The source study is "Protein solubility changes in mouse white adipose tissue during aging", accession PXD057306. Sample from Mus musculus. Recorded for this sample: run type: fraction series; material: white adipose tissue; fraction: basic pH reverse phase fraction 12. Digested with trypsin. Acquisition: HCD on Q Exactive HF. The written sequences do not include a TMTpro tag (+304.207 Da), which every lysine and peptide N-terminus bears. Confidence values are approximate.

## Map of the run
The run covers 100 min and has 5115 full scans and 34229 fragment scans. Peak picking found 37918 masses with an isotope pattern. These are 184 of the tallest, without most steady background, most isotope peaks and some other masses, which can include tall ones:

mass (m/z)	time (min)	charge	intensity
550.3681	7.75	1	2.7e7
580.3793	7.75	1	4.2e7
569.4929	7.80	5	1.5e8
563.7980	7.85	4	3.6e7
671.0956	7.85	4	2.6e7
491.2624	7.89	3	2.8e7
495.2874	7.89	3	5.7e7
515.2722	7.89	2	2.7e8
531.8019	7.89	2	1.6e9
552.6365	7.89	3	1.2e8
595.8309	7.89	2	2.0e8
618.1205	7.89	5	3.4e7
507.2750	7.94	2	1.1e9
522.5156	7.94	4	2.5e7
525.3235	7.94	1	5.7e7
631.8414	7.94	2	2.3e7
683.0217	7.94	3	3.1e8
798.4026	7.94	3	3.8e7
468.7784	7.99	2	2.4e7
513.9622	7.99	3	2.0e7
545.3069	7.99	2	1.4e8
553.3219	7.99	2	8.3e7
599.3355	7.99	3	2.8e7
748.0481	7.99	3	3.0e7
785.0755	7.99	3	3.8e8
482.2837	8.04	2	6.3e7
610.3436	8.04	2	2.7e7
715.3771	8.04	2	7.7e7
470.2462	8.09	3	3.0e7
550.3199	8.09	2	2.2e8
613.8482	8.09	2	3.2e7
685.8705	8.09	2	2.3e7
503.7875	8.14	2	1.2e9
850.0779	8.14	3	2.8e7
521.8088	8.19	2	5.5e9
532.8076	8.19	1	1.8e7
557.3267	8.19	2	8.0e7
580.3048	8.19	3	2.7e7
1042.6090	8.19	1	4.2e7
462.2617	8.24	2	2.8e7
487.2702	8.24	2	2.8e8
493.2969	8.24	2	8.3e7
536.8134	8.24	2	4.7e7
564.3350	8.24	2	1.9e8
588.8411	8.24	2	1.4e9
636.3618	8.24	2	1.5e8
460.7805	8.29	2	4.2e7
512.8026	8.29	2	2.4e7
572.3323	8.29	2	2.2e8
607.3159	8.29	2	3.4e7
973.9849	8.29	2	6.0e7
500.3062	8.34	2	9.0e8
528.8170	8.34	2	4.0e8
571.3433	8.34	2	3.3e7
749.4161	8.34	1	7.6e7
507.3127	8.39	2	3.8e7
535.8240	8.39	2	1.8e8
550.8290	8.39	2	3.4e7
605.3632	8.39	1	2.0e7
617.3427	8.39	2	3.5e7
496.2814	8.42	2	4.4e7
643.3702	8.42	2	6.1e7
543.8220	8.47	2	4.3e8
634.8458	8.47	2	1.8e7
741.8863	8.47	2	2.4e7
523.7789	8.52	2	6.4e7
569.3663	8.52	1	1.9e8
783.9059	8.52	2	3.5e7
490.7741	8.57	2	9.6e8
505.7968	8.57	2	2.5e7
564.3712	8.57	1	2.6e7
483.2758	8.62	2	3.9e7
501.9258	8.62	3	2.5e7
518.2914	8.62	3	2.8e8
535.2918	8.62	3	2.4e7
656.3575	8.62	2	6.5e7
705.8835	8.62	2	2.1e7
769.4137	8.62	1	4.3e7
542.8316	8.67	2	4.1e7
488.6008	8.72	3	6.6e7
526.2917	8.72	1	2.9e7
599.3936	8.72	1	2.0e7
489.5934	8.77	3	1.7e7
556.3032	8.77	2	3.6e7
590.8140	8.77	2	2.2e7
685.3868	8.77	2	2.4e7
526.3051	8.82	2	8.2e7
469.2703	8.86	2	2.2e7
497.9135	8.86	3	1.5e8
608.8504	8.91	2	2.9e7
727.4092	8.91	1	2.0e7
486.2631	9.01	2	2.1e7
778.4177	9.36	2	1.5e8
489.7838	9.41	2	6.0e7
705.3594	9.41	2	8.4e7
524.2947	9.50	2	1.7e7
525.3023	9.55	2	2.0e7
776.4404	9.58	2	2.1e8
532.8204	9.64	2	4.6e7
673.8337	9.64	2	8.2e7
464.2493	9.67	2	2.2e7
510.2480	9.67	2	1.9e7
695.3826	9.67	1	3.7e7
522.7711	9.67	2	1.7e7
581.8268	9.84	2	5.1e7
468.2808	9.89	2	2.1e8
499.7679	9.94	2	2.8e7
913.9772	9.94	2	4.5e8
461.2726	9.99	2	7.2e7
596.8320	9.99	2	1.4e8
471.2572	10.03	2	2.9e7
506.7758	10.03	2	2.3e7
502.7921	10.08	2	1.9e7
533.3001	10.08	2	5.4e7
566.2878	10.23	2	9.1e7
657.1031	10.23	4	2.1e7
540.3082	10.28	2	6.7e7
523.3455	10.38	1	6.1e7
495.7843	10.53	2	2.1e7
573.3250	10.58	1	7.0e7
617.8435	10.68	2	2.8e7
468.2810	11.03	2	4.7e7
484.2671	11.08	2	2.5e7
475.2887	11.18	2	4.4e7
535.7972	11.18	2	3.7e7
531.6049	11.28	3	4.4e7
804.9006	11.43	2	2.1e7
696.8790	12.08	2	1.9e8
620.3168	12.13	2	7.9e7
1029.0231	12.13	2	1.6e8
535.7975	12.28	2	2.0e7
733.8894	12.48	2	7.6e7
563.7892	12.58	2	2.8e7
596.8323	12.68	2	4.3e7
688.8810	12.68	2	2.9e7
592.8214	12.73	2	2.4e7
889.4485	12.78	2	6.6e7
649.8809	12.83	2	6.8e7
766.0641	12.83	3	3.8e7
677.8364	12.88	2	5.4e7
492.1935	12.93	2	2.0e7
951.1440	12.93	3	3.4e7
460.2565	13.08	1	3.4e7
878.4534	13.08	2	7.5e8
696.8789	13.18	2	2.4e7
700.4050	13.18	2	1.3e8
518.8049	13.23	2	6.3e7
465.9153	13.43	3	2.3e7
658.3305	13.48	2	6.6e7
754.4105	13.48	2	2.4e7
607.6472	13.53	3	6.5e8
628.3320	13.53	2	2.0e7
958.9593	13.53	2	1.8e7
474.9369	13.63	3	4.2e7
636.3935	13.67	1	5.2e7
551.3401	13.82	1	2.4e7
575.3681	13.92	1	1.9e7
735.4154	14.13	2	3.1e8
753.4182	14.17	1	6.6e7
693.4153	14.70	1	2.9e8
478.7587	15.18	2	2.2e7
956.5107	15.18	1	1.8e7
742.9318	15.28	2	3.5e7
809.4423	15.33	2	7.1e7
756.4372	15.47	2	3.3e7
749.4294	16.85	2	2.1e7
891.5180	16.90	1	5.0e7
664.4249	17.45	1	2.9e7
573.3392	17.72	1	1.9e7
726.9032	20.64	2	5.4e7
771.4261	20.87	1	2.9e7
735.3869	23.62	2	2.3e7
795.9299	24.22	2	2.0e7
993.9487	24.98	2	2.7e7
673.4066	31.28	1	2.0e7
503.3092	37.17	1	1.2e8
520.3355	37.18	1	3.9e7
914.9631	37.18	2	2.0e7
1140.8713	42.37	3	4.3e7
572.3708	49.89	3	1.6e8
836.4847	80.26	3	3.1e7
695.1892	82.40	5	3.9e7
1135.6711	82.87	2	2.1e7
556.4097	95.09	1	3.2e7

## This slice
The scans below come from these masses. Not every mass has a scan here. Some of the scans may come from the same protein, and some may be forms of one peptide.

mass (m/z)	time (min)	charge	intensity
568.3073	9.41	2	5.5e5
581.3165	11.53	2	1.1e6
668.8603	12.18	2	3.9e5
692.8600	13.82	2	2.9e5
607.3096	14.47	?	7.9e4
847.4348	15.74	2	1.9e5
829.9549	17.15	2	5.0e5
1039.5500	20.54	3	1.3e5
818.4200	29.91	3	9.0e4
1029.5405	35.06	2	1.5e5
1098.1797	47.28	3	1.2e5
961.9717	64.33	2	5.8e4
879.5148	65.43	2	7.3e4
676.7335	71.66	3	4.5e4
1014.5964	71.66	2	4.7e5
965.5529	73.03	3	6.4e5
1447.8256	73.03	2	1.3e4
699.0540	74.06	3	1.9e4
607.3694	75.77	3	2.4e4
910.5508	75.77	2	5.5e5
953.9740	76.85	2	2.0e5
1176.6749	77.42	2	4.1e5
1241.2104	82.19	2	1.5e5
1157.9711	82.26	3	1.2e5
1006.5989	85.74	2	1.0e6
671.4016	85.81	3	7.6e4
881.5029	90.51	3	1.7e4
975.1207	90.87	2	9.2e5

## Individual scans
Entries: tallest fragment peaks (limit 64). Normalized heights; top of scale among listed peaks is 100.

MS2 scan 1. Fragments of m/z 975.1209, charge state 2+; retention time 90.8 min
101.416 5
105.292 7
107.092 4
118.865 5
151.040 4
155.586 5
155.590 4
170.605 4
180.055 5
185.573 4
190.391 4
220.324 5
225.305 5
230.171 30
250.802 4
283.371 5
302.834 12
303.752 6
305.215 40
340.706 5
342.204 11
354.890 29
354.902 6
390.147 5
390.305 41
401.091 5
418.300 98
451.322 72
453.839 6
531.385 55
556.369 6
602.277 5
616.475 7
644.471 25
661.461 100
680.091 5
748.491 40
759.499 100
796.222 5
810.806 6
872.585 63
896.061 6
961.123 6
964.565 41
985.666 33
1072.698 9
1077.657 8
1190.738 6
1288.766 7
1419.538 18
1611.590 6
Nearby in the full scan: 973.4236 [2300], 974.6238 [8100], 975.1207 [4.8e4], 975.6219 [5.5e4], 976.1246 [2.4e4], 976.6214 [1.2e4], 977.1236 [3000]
Labelled peaks: 305.215 (whole tag), 342.204 (internal ILD), 390.305 (a1), 418.300 (b1), 451.322 (y1), 531.385 (b2), 616.475 (a3), 644.471 (b3), 661.461 (y3), 748.491 (y4), 759.499 (b4), 872.585 (b5), 964.565 (y6), 985.666 (b6), 1072.698 (b7), 1077.657 (y7), 1190.738 (y8), 1288.766 (b9)
ID: IILDLISESPIK [0.99]

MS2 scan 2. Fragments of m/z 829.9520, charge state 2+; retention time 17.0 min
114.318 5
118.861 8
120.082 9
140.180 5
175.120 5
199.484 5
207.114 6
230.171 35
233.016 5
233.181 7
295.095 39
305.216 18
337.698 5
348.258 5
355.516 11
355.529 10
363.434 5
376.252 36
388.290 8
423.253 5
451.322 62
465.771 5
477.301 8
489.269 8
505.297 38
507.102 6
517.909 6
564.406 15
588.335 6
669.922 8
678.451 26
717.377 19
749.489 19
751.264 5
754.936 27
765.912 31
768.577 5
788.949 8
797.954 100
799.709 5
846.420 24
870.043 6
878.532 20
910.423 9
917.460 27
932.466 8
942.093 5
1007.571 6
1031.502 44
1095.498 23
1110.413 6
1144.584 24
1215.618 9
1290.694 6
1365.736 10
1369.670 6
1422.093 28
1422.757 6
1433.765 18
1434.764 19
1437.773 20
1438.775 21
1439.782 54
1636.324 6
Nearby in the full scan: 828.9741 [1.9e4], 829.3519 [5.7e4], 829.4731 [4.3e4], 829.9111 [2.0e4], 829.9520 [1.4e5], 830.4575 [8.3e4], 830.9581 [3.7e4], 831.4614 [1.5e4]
Labelled peaks: 305.216 (whole tag), 348.258 (a1), 376.252 (b1), 451.322 (y1), 477.301 (a2), 505.297 (b2), 564.406 (y2), 588.335 (b3-CH4SO), 678.451 (y3), 717.377 (b4-CH4SO), 749.489 (y4), 797.954 (precursor-CH4SO++), 846.420 (b5-CH4SO), 878.532 (y5), 910.423 (b5), 917.460 (b6-CH4SO), 1007.571 (y6), 1031.502 (b7-CH4SO), 1095.498 (b7), 1144.584 (b8-CH4SO)
ID: AEM[Oxidation]EEANIK [0.99]

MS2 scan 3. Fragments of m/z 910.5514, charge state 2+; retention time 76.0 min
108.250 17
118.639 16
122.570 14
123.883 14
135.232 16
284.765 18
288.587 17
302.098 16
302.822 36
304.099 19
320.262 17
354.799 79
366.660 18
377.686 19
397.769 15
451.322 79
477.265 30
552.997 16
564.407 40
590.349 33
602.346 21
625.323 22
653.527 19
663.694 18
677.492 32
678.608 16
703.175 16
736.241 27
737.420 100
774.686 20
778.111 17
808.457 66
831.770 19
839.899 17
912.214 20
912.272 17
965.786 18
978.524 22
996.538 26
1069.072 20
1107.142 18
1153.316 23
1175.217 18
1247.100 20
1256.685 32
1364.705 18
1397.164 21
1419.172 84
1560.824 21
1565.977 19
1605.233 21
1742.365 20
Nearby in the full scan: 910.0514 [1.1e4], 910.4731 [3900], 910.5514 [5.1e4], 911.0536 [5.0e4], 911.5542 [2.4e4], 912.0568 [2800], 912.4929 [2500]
Labelled peaks: 451.322 (y1), 477.265 (b2), 564.407 (y2), 590.349 (b3), 677.492 (y3), 737.420 (b4), 808.457 (b5), 978.524 (b7-H2O), 996.538 (b7), 1256.685 (b9)
ID: GDLFASTFLIK [0.99]

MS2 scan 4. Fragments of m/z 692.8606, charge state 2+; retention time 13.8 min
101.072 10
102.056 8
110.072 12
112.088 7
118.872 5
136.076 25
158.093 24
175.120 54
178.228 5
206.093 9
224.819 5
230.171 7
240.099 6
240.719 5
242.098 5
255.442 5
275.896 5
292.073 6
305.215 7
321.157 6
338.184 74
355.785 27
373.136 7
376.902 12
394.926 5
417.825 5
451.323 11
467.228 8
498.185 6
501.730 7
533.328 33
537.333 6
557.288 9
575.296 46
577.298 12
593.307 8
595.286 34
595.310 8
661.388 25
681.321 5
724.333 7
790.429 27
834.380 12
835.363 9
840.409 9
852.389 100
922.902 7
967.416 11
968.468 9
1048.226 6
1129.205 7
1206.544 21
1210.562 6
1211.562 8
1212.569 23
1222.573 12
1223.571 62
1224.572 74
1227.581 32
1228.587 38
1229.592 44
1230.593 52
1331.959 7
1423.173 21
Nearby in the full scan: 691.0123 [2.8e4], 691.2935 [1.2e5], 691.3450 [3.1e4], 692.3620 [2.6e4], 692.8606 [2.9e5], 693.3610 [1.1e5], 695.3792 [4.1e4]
Labelled peaks: 101.072 (Imm-Q), 102.056 (Imm-E), 112.088 (Imm-R-NH3), 136.076 (Imm-Y), 158.093 (y1-NH3), 175.120 (y1), 305.215 (whole tag), 321.157 (y2-NH3), 338.184 (y2), 373.136 (internal DQE), 467.228 (y3), 533.328 (b2), 595.286 (y4), 661.388 (b3), 724.333 (y5), 790.429 (b4), 834.380 (y6-H2O), 835.363 (y6-NH3), 852.389 (y6), 967.416 (y7)
ID: LDQEQEYR [0.99]

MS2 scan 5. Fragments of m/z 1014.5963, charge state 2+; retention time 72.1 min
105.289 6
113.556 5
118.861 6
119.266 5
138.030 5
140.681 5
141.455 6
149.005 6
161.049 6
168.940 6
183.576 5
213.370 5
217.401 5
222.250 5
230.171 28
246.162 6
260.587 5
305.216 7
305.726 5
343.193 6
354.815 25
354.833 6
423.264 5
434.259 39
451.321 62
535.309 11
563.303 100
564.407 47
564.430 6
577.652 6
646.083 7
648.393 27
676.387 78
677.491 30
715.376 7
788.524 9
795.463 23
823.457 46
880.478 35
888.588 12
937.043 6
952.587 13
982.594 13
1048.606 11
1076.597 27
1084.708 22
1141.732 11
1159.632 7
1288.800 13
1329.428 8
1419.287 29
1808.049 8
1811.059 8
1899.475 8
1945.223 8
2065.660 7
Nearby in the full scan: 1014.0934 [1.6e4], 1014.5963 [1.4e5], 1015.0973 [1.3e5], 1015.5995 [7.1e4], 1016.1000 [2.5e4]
Labelled peaks: 305.216 (whole tag), 434.259 (b1), 451.321 (y1), 535.309 (a2), 563.303 (b2), 564.407 (y2), 648.393 (a3), 676.387 (b3), 677.491 (y3), 788.524 (y4-NH3), 795.463 (a4), 823.457 (b4), 880.478 (b5), 888.588 (y5-CH4SO), 952.587 (y5), 982.594 (precursor-CH4SO++), 1048.606 (a7), 1076.597 (b7), 1084.708 (y7-CH4SO), 1141.732 (y8-CH4SO), 1159.632 (b8-CH4SO), 1288.800 (y9-CH4SO)
ID: EEIFGPVM[Oxidation]QILK [0.99]

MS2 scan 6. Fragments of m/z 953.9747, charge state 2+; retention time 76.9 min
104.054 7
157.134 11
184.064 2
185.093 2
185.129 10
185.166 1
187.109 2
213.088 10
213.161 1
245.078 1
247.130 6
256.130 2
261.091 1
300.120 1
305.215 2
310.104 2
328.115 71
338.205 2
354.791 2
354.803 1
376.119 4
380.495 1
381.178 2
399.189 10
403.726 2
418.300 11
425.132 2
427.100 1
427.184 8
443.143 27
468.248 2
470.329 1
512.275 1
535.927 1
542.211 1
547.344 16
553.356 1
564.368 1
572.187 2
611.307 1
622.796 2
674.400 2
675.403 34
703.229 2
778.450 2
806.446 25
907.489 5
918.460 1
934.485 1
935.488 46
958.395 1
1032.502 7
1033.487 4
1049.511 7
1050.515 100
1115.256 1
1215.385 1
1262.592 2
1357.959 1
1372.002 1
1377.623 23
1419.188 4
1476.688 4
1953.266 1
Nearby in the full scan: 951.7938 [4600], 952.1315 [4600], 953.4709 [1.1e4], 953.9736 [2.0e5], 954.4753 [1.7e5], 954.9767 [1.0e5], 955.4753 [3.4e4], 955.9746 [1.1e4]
Labelled peaks: 104.054 (Imm-M), 157.134 (internal IA-CO), 185.093 (internal DP-CO), 185.129 (internal IA), 185.166 (internal VI-CO), 213.088 (internal DP), 213.161 (internal VI), 245.078 (internal ED), 247.130 (y2), 261.091 (internal ME), 305.215 (whole tag), 328.115 (internal DPD), 376.119 (internal MED), 418.300 (b1), 427.184 (internal PDDV), 443.143 (internal DPDD), 547.344 (b2), 611.307 (internal PDDVIA), 675.403 (b3), 778.450 (a4), 806.446 (b4), 907.489 (a5), 918.460 (b5-NH3), 935.488 (b5), 1032.502 (b6-H2O), 1033.487 (b6-NH3), 1050.515 (b6), 1262.592 (b8), 1377.623 (b9), 1476.688 (b10)
ID: LEQMEDPDDVIALD [0.99]

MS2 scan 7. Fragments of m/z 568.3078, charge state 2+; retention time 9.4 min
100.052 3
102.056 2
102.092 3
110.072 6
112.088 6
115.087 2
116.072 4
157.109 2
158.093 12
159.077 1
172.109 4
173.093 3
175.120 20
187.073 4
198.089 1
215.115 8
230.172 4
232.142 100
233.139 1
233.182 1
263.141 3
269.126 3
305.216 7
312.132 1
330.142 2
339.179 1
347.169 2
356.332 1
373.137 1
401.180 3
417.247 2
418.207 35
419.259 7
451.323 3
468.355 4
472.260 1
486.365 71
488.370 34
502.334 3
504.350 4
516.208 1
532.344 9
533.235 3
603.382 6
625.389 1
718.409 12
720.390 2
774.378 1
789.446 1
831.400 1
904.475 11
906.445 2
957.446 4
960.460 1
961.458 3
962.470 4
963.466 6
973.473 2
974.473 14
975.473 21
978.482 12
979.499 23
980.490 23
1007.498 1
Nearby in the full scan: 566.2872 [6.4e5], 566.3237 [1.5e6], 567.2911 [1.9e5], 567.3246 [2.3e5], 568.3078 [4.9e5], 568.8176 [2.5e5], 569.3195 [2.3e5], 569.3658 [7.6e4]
Labelled peaks: 112.088 (Imm-R-NH3), 157.109 (y1-H2O), 158.093 (y1-NH3), 159.077 (internal AD-CO), 175.120 (y1), 187.073 (internal AD), 215.115 (y2-NH3), 232.142 (y2), 305.216 (whole tag), 330.142 (y3-NH3), 347.169 (y3), 373.137 (internal ADAD), 401.180 (y4-NH3), 418.207 (y4), 419.259 (b2), 504.350 (a3), 516.208 (y5-NH3), 532.344 (b3), 533.235 (y5), 603.382 (b4), 718.409 (b5), 774.378 (y8), 789.446 (b6), 904.475 (b7)
ID: GGIADADGR [0.99]

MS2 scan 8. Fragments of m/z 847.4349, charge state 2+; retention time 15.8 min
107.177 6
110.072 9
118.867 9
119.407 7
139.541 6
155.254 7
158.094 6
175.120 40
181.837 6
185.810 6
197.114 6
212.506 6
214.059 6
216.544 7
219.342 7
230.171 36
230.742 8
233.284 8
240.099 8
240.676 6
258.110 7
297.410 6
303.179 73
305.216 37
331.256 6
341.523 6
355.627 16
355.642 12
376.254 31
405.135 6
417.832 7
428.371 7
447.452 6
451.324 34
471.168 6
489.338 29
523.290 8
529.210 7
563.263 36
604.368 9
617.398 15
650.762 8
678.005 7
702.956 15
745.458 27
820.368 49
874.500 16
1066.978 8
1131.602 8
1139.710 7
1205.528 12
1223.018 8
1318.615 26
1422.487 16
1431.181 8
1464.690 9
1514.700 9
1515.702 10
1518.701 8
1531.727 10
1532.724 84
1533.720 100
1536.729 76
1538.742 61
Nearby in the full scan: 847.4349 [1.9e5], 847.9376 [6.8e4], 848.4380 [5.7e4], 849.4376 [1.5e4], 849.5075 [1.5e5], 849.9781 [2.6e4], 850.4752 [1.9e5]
Labelled peaks: 158.094 (y1-NH3), 175.120 (y1), 303.179 (y2), 305.216 (whole tag), 376.254 (b1), 489.338 (b2), 563.263 (y4), 617.398 (b3), 745.458 (b4), 820.368 (y6), 874.500 (b5), 1131.602 (b7), 1205.528 (y9), 1318.615 (y10)
ID: ALQQEQEMEQR [0.99]

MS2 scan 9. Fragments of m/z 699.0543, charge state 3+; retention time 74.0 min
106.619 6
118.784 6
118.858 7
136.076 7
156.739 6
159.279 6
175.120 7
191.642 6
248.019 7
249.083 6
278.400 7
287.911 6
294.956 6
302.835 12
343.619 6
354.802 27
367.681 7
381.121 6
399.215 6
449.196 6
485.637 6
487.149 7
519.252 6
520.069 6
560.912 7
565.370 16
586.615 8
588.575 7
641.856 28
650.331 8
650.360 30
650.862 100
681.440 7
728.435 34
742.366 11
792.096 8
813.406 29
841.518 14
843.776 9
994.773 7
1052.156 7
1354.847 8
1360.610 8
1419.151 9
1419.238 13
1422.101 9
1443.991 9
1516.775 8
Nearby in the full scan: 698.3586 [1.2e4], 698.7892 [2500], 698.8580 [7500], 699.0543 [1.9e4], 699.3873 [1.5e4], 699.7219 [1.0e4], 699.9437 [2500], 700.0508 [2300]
Labelled peaks: 136.076 (Imm-Y), 175.120 (y1), 565.370 (b2), 728.435 (b3), 742.366 (y6), 813.406 (y7), 841.518 (b4)
ID: FLYIVNLDAPFEGHR [0.90]

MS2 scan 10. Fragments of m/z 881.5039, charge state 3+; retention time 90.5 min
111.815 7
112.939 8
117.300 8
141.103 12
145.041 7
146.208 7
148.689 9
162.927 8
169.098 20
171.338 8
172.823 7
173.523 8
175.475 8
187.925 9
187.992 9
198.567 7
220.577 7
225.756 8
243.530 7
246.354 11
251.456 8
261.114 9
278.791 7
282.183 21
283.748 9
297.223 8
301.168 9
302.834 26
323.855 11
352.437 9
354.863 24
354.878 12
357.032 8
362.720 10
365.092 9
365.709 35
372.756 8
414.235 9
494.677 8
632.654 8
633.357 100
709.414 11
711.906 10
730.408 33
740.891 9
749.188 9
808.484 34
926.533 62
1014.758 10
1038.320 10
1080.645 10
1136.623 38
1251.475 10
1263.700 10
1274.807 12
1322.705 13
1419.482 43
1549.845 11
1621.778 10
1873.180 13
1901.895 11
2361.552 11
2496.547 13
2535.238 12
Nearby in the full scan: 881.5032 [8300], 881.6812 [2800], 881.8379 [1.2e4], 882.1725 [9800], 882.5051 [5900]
Labelled peaks: 282.183 (internal PAL), 633.357 (b3), 709.414 (y7), 730.408 (b4), 808.484 (y8), 926.533 (b6), 1136.623 (y11), 1322.705 (y12)
ID: VNDPPVPALLWAQEVGHVLAGR [0.90]

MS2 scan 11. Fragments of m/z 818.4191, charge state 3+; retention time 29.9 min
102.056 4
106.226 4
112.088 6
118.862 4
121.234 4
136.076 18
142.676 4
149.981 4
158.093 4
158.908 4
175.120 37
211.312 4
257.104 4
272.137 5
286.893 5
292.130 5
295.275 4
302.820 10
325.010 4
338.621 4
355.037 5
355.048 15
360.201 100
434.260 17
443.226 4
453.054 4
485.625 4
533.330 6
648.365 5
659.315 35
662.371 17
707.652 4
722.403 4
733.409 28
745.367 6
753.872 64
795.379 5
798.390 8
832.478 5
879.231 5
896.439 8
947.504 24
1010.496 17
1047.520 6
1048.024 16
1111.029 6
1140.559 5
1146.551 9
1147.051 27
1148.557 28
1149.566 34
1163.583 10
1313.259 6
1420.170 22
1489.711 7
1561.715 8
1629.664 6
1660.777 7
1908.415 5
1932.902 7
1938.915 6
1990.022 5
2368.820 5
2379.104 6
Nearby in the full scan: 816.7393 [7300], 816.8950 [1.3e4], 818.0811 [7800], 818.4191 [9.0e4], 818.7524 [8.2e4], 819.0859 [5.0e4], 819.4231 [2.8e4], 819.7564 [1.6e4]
Labelled peaks: 102.056 (Imm-E), 112.088 (Imm-R-NH3), 136.076 (Imm-Y), 158.093 (y1-NH3), 175.120 (y1), 272.137 (y2-NH3), 292.130 (internal YQ), 360.201 (y3), 434.260 (b1), 533.330 (b2), 659.315 (y6), 662.371 (b3), 733.409 (b4), 753.872 (y13++), 798.390 (y7-NH3), 832.478 (b5), 896.439 (y16++), 947.504 (b6), 1010.496 (y18++), 1047.520 (b16++), 1163.583 (b8), 1489.711 (y13-NH3)
ID: EVEAVDSEYQLARPSDANR [0.99]

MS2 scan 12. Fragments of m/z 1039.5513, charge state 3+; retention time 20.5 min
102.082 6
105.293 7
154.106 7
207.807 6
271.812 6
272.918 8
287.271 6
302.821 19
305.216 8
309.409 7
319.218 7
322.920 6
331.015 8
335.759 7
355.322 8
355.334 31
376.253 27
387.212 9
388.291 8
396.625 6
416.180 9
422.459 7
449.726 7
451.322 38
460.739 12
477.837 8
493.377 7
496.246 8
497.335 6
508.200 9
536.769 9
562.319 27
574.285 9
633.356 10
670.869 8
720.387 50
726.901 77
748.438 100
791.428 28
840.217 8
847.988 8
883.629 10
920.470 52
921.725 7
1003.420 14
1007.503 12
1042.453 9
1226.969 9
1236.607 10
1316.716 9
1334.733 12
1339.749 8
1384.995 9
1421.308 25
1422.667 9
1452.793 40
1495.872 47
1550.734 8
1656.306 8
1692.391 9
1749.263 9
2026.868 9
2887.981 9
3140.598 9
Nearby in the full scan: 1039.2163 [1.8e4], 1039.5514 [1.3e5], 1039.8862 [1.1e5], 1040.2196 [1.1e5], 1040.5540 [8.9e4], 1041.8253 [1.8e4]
Labelled peaks: 305.216 (whole tag), 376.253 (b1), 451.322 (y1), 477.837 (y3++), 562.319 (b3), 633.356 (b4), 720.387 (b5), 748.438 (y8++), 791.428 (b6), 847.988 (y11++), 883.629 (y2), 920.470 (b7), 1007.503 (b8), 1236.607 (b11), 1422.667 (b13), 1495.872 (y8), 1550.734 (b15)
ID: AGEASAESTGAADGAAPEEGEAKK [0.99]

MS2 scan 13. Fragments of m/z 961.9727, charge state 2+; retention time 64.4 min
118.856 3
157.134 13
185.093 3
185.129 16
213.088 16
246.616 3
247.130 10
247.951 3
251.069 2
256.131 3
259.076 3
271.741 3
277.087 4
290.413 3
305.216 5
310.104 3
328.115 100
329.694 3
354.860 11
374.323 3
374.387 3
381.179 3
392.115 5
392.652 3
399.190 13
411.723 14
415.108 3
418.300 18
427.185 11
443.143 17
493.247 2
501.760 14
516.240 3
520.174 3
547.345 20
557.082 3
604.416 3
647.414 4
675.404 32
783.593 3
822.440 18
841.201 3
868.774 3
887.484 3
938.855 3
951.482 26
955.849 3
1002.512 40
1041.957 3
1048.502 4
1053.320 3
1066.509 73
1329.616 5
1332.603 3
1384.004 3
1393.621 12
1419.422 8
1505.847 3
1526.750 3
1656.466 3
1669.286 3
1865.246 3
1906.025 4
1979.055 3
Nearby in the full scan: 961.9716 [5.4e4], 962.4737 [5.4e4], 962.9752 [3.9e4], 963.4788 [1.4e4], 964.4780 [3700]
Compared with scan 6, this peptide measures about 16.00 Da heavier. Recurring here: that scan's b1, b2, b3 and y2. Shifted by that mass: scan 6's b4 to 822.440, b5 to 951.482, b6 to 1066.509, b9 to 1393.621.
Labelled peaks: 247.130 (y2), 305.216 (whole tag), 328.115 (internal DPD), 392.115 (internal M[Oxidation]ED), 418.300 (b1), 427.185 (internal PDDV), 443.143 (internal DPDD), 520.174 (internal QM[Oxidation]ED), 547.345 (b2), 647.414 (a3), 675.404 (b3), 822.440 (b4), 887.484 (b5-CH4SO), 951.482 (b5), 1002.512 (b6-CH4SO), 1048.502 (b6-H2O), 1066.509 (b6), 1329.616 (b9-CH4SO), 1393.621 (b9)
ID: LEQM[Oxidation]EDPDDVIALD [0.99]

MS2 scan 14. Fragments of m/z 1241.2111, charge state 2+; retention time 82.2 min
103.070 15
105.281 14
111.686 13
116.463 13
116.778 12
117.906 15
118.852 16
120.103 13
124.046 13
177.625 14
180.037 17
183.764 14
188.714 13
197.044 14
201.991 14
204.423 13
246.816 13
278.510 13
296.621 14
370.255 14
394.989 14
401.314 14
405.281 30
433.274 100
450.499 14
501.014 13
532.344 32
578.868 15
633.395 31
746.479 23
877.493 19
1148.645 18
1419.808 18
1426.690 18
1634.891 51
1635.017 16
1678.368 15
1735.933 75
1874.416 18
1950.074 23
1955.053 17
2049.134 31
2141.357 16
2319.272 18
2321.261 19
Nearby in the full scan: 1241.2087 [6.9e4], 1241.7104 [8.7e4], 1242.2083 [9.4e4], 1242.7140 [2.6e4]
Labelled peaks: 405.281 (a1), 433.274 (b1), 532.344 (b2), 633.395 (b3), 746.479 (b4), 877.493 (y7), 1148.645 (y10), 1419.808 (y13), 1634.891 (y16), 1735.933 (y17), 1950.074 (y19), 2049.134 (y20)
ID: QVTITGSAASISLAQYLINAR [0.90]

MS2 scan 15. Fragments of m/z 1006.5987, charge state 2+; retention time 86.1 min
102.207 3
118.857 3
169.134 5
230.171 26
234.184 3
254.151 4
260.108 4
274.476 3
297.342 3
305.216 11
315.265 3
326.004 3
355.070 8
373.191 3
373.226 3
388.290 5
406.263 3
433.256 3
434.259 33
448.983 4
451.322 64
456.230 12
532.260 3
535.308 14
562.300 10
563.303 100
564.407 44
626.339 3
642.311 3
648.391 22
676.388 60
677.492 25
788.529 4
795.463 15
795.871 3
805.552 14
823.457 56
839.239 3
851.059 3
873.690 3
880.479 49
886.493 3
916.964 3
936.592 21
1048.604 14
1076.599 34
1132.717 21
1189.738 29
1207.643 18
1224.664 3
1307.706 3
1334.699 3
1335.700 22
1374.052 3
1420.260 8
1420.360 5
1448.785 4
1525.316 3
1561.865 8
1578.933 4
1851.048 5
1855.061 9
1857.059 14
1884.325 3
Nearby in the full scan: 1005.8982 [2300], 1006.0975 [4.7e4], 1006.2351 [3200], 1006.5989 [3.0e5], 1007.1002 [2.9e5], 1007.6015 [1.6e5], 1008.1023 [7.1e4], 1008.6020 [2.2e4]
Against scan 5, this peptide measures about 16.00 Da lighter. Shared peaks include that scan's b2, b3, b4, b5, b7, y1, y2 and y3. Shifted by that mass: that scan's y5 to 936.592.
Labelled peaks: 254.151 (internal GPV), 260.108 (internal MQ), 305.216 (whole tag), 373.191 (internal MQI), 406.263 (a1), 434.259 (b1), 451.322 (y1), 456.230 (internal PVMQ), 535.308 (a2), 563.303 (b2), 564.407 (y2), 648.391 (a3), 676.388 (b3), 677.492 (y3), 788.529 (y4-NH3), 795.463 (a4), 805.552 (y4), 823.457 (b4), 880.479 (b5), 936.592 (y5), 1048.604 (a7), 1076.599 (b7), 1132.717 (y7), 1189.738 (y8), 1207.643 (b8), 1307.706 (a9), 1335.700 (b9), 1448.785 (b10), 1561.865 (b11), 1578.933 (y11)
ID: EEIFGPVMQILK [0.99]

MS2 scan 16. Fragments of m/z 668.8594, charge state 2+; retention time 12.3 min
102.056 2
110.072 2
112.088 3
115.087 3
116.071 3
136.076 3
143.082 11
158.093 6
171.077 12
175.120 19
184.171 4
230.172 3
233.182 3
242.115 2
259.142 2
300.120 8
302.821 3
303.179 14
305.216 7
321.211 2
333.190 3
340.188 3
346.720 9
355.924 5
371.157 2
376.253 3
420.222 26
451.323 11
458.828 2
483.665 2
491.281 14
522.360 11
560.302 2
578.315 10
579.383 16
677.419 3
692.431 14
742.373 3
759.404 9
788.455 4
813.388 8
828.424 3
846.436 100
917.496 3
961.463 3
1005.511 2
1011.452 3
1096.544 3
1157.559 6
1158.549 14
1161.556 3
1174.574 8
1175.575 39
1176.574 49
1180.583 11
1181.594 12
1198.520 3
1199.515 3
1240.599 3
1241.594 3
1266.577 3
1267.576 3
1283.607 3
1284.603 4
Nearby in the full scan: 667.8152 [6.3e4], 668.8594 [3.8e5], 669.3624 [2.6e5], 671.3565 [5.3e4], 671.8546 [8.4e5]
Labelled peaks: 102.056 (Imm-E), 112.088 (Imm-R-NH3), 158.093 (y1-NH3), 175.120 (y1), 259.142 (y2-NH3), 300.120 (internal DSP), 305.216 (whole tag), 333.190 (y3), 340.188 (internal PLE), 376.253 (b1), 420.222 (y4), 491.281 (b2), 560.302 (b3-H2O), 578.315 (b3), 742.373 (y7-NH3), 759.404 (y7), 788.455 (b5), 828.424 (y8-H2O), 846.436 (y8), 917.496 (b6), 961.463 (y9)
ID: ADSPLESGTR [0.99]

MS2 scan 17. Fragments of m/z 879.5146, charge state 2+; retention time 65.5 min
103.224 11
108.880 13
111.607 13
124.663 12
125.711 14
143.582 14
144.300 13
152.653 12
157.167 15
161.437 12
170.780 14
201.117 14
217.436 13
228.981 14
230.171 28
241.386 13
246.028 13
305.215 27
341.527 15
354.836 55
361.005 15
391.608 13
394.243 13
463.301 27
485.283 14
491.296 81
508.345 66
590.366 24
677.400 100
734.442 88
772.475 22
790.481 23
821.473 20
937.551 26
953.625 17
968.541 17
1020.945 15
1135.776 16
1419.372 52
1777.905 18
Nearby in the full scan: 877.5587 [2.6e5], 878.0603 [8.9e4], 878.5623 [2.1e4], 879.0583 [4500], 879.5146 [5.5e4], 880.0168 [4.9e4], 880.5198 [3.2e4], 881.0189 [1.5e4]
Labelled peaks: 305.215 (whole tag), 463.301 (a1), 491.296 (b1), 508.345 (y2), 590.366 (b2), 677.400 (b3), 734.442 (y4), 772.475 (b4-H2O), 790.481 (b4), 821.473 (y5), 937.551 (b5), 968.541 (y6)
ID: WVSIFSPEGK [0.99]

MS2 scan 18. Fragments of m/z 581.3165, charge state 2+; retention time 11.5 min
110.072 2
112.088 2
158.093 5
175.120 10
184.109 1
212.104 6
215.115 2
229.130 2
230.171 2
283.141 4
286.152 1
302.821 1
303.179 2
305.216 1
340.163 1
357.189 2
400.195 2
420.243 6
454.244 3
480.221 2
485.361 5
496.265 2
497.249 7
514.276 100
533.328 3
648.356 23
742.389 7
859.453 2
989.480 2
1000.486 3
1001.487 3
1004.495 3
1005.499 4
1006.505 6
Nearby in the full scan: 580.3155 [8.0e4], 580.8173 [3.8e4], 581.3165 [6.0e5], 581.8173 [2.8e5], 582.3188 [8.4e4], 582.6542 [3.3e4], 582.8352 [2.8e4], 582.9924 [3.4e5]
Labelled peaks: 112.088 (Imm-R-NH3), 158.093 (y1-NH3), 175.120 (y1), 184.109 (internal PN-CO), 212.104 (internal PN), 215.115 (y2-NH3), 283.141 (internal PNA), 286.152 (y3-NH3), 303.179 (y3), 305.216 (whole tag), 340.163 (internal PNAG), 400.195 (y4-NH3), 420.243 (b1), 497.249 (y5-NH3), 514.276 (y5), 533.328 (b2), 648.356 (b3), 742.389 (y7), 859.453 (b5)
ID: DLDPNAGR [0.99]

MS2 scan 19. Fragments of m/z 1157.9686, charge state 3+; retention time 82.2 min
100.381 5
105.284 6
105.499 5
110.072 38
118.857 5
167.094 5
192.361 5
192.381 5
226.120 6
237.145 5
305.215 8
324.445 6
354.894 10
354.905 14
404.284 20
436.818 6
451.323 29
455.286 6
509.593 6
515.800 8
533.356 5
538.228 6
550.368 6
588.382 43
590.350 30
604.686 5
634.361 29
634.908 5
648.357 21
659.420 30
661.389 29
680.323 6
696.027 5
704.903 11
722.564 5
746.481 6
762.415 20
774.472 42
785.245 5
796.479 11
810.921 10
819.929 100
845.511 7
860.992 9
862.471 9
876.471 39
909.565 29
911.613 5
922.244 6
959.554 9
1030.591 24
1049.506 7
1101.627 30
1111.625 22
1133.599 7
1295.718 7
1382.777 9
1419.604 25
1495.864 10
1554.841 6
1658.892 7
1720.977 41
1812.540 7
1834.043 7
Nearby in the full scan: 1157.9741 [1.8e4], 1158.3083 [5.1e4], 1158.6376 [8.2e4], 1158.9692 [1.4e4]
Labelled peaks: 110.072 (Imm-H), 226.120 (internal PGA), 305.215 (whole tag), 404.284 (b1), 451.323 (y1), 455.286 (y5++), 588.382 (y2), 590.350 (b3), 648.357 (b11++), 659.420 (y3), 661.389 (b4), 704.903 (b12++), 746.481 (a5), 762.415 (b13++), 774.472 (b5), 796.479 (y4), 810.921 (b14-H2O++), 819.929 (b14++), 845.511 (b6), 860.992 (y14++), 876.471 (b15++), 909.565 (y5), 959.554 (b7), 1030.591 (b8), 1101.627 (b9), 1111.625 (y7), 1295.718 (b11), 1382.777 (y10), 1495.864 (y11), 1720.977 (y14)
ID: VADALANAAGHLDDLPGALSALSDLHAHK [0.90]

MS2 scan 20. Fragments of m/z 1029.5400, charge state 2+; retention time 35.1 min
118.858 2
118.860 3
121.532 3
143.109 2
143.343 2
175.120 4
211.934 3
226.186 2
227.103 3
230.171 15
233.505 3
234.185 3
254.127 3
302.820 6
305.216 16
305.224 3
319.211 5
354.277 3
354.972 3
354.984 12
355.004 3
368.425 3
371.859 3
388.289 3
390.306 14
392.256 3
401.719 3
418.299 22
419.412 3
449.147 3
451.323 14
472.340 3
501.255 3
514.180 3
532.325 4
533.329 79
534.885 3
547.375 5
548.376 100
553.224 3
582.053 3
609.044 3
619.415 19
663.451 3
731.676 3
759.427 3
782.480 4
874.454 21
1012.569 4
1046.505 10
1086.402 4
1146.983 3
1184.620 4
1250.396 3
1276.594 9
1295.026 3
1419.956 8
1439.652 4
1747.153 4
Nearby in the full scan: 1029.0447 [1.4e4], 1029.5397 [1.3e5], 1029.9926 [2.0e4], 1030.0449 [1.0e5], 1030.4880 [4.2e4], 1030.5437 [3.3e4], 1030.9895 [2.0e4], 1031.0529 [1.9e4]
Labelled peaks: 227.103 (internal PE), 305.216 (whole tag), 390.306 (a1), 418.299 (b1), 451.323 (y1), 514.180 (internal PEDGD), 533.329 (b2), 548.376 (y2), 619.415 (y3), 759.427 (b4), 782.480 (y4), 874.454 (b5), 1012.569 (y6), 1046.505 (b7), 1184.620 (y8), 1276.594 (b9), 1439.652 (b10)
ID: IDPEDGDTEYAPK [0.99]

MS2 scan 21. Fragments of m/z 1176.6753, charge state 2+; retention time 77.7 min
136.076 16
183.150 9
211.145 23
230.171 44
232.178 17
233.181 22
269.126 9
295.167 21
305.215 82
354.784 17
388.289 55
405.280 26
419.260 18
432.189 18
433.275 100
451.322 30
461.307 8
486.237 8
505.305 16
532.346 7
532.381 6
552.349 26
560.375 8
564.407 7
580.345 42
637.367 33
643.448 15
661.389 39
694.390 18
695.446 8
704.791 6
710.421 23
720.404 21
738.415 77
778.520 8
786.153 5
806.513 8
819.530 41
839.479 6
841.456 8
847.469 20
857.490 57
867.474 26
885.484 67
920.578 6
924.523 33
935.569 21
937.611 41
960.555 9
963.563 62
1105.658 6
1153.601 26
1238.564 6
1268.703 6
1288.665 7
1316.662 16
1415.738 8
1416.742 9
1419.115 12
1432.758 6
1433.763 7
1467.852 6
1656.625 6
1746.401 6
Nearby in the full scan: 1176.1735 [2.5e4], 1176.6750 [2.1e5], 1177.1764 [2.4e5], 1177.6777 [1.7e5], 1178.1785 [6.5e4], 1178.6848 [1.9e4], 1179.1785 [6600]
Labelled peaks: 136.076 (Imm-Y), 183.150 (internal PL-CO), 211.145 (internal PL), 269.126 (internal PGN), 295.167 (y2), 305.215 (whole tag), 405.280 (a1), 432.189 (internal PGNY), 433.275 (b1), 505.305 (y4), 532.381 (internal VK), 552.349 (a2), 580.345 (b2), 637.367 (b3), 643.448 (internal KPL), 695.446 (internal YVK), 710.421 (a4), 720.404 (b4-H2O), 738.415 (b4), 806.513 (internal KPLY), 857.490 (a5), 867.474 (b5-H2O), 885.484 (b5), 920.578 (y5-NH3), 924.523 (b11++), 937.611 (y5), 963.563 (internal PGNYVK), 1153.601 (b8), 1288.665 (a9), 1316.662 (b9), 1415.738 (b10), 1416.742 (b10 isotope), 1467.852 (y10)
ID: QFGTFPGNYVKPLYL [0.99]

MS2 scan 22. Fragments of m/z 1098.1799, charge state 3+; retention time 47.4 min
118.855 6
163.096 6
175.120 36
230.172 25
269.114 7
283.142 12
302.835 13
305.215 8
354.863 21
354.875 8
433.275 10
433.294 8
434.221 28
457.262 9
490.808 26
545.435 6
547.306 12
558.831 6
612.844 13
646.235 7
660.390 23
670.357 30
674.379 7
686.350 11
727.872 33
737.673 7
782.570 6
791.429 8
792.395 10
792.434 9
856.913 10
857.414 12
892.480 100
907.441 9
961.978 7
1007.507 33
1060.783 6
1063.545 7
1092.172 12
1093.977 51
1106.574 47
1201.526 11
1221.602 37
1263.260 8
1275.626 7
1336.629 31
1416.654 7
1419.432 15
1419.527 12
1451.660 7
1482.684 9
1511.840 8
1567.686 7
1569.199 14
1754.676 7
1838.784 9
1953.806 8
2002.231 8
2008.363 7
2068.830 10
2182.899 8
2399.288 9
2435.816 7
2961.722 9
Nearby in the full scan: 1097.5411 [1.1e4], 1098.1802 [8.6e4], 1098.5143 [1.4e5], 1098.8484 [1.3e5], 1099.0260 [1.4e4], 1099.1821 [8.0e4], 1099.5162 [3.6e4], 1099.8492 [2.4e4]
Labelled peaks: 175.120 (y1), 305.215 (whole tag), 433.275 (b1), 433.294 (b2++), 434.221 (y3), 490.808 (b3++), 547.306 (y4), 612.844 (b5++), 660.390 (y5), 670.357 (b6++), 727.872 (b7++), 791.429 (y6), 792.395 (b8++), 856.913 (b9++), 857.414 (b9++ isotope), 892.480 (y7), 1007.507 (y8), 1092.172 (precursor-H2O+++), 1093.977 (b13++), 1106.574 (y9), 1221.602 (y10), 1336.629 (y11), 1451.660 (y12), 1838.784 (y15), 1953.806 (y16), 2068.830 (y17)
ID: QKDEDDDEEEDDDVDTMLIMQR [0.99]

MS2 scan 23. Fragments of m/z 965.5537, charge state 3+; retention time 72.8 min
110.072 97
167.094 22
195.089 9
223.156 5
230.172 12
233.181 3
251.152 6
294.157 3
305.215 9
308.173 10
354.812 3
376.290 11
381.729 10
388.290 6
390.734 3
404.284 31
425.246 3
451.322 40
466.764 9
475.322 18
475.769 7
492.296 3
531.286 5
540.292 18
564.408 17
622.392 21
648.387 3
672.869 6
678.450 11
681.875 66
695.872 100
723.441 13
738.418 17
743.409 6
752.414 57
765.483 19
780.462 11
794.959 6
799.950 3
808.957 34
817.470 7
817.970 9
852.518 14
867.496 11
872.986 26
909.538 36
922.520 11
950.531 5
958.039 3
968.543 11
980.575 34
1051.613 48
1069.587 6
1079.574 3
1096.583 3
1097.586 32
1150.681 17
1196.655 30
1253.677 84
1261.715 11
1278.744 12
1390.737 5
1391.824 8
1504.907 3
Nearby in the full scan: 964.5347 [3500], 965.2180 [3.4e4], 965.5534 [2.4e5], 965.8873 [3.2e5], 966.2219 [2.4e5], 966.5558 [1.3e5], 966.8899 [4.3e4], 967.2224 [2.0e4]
Labelled peaks: 110.072 (Imm-H), 167.094 (internal GH-CO), 195.089 (internal GH), 223.156 (internal HL-CO), 251.152 (internal HL), 294.157 (internal VGH), 305.215 (whole tag), 308.173 (internal GHL), 376.290 (a1), 404.284 (b1), 451.322 (y1), 475.322 (b2), 492.296 (internal HLIQ), 564.408 (y2), 622.392 (b3), 678.450 (y3), 695.872 (b11++), 723.441 (b4), 743.409 (b12-H2O++), 752.414 (b12++), 765.483 (y4), 780.462 (b5), 799.950 (b13-H2O++), 808.957 (b13++), 852.518 (y5), 867.496 (b6), 872.986 (b14++), 909.538 (y6), 922.520 (b15++), 950.531 (b7-H2O), 958.039 (b16++), 968.543 (b7), 980.575 (y7), 1051.613 (y8), 1069.587 (a8), 1079.574 (b8-H2O), 1097.586 (b8), 1150.681 (y9), 1196.655 (b9), 1253.677 (b10), 1261.715 (y10-NH3), 1278.744 (y10), 1390.737 (b11), 1391.824 (y11), 1504.907 (y12)
ID: VAFTGSTEVGHLIQVAAGSSNLK [0.99]

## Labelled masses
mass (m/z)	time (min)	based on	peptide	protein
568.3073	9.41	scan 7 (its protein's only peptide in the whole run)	GGIADADGR	Mpdz (rests on one peptide)
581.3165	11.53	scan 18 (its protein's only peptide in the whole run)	DLDPNAGR	Unc119 (rests on one peptide)
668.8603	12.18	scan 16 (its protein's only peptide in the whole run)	ADSPLESGTR	Gpihbp1 (rests on one peptide)
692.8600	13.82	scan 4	LDQEQEYR	Afdn
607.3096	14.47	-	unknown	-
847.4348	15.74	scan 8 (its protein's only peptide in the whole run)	ALQQEQEMEQR	Gatad2a (rests on one peptide)
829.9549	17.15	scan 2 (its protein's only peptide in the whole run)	AEM[Oxidation]EEANIK	Dhrs7b (rests on one peptide)
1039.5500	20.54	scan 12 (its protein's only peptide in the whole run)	AGEASAESTGAADGAAPEEGEAKK	Basp1 (rests on one peptide)
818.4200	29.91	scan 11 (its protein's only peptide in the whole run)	EVEAVDSEYQLARPSDANR	Nrdc (rests on one peptide)
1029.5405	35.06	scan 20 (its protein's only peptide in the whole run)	IDPEDGDTEYAPK	Ighv14-1 (rests on one peptide)
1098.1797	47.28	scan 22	QKDEDDDEEEDDDVDTMLIMQR	Afdn
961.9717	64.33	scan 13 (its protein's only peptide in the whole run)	LEQM[Oxidation]EDPDDVIALD	Uba2 (rests on one peptide)
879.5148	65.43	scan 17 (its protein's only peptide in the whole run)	WVSIFSPEGK	Trim3 (rests on one peptide)
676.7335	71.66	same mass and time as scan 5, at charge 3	EEIFGPVM[Oxidation]QILK	Aldh2
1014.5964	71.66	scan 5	EEIFGPVM[Oxidation]QILK	Aldh2
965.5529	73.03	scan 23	VAFTGSTEVGHLIQVAAGSSNLK	Aldh2
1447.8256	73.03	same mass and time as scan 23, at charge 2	VAFTGSTEVGHLIQVAAGSSNLK	Aldh2
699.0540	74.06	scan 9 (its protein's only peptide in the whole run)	FLYIVNLDAPFEGHR	Wdr59 (rests on one peptide)
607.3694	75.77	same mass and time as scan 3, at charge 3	GDLFASTFLIK	Ankfy1
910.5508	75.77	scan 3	GDLFASTFLIK	Ankfy1
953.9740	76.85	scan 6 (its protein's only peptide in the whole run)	LEQMEDPDDVIALD	Uba2 (rests on one peptide)
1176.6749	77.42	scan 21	QFGTFPGNYVKPLYL	Sorbs1
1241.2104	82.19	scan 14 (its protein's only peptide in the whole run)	QVTITGSAASISLAQYLINAR	Pcbp1 (rests on one peptide)
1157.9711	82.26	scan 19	VADALANAAGHLDDLPGALSALSDLHAHK	a variant or close relative of Hba
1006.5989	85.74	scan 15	EEIFGPVMQILK	Aldh2
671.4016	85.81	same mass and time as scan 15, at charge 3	EEIFGPVMQILK	Aldh2
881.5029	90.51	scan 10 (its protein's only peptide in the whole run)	VNDPPVPALLWAQEVGHVLAGR	Bscl2 (rests on one peptide)
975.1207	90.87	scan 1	IILDLISESPIK	Hnrnpk

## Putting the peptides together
- Scans 4 and 22: 2 peptides of Afadin (Afdn, Q9QZQ1). These scans cover residues 578-585 and 1573-1594 of its 1820 residues.
- Scans 5, 15 and 23: 2 peptides of Aldehyde dehydrogenase, mitochondrial (Aldh2, P47738). These scans cover residues 260-282 and 417-428 of its 519 residues.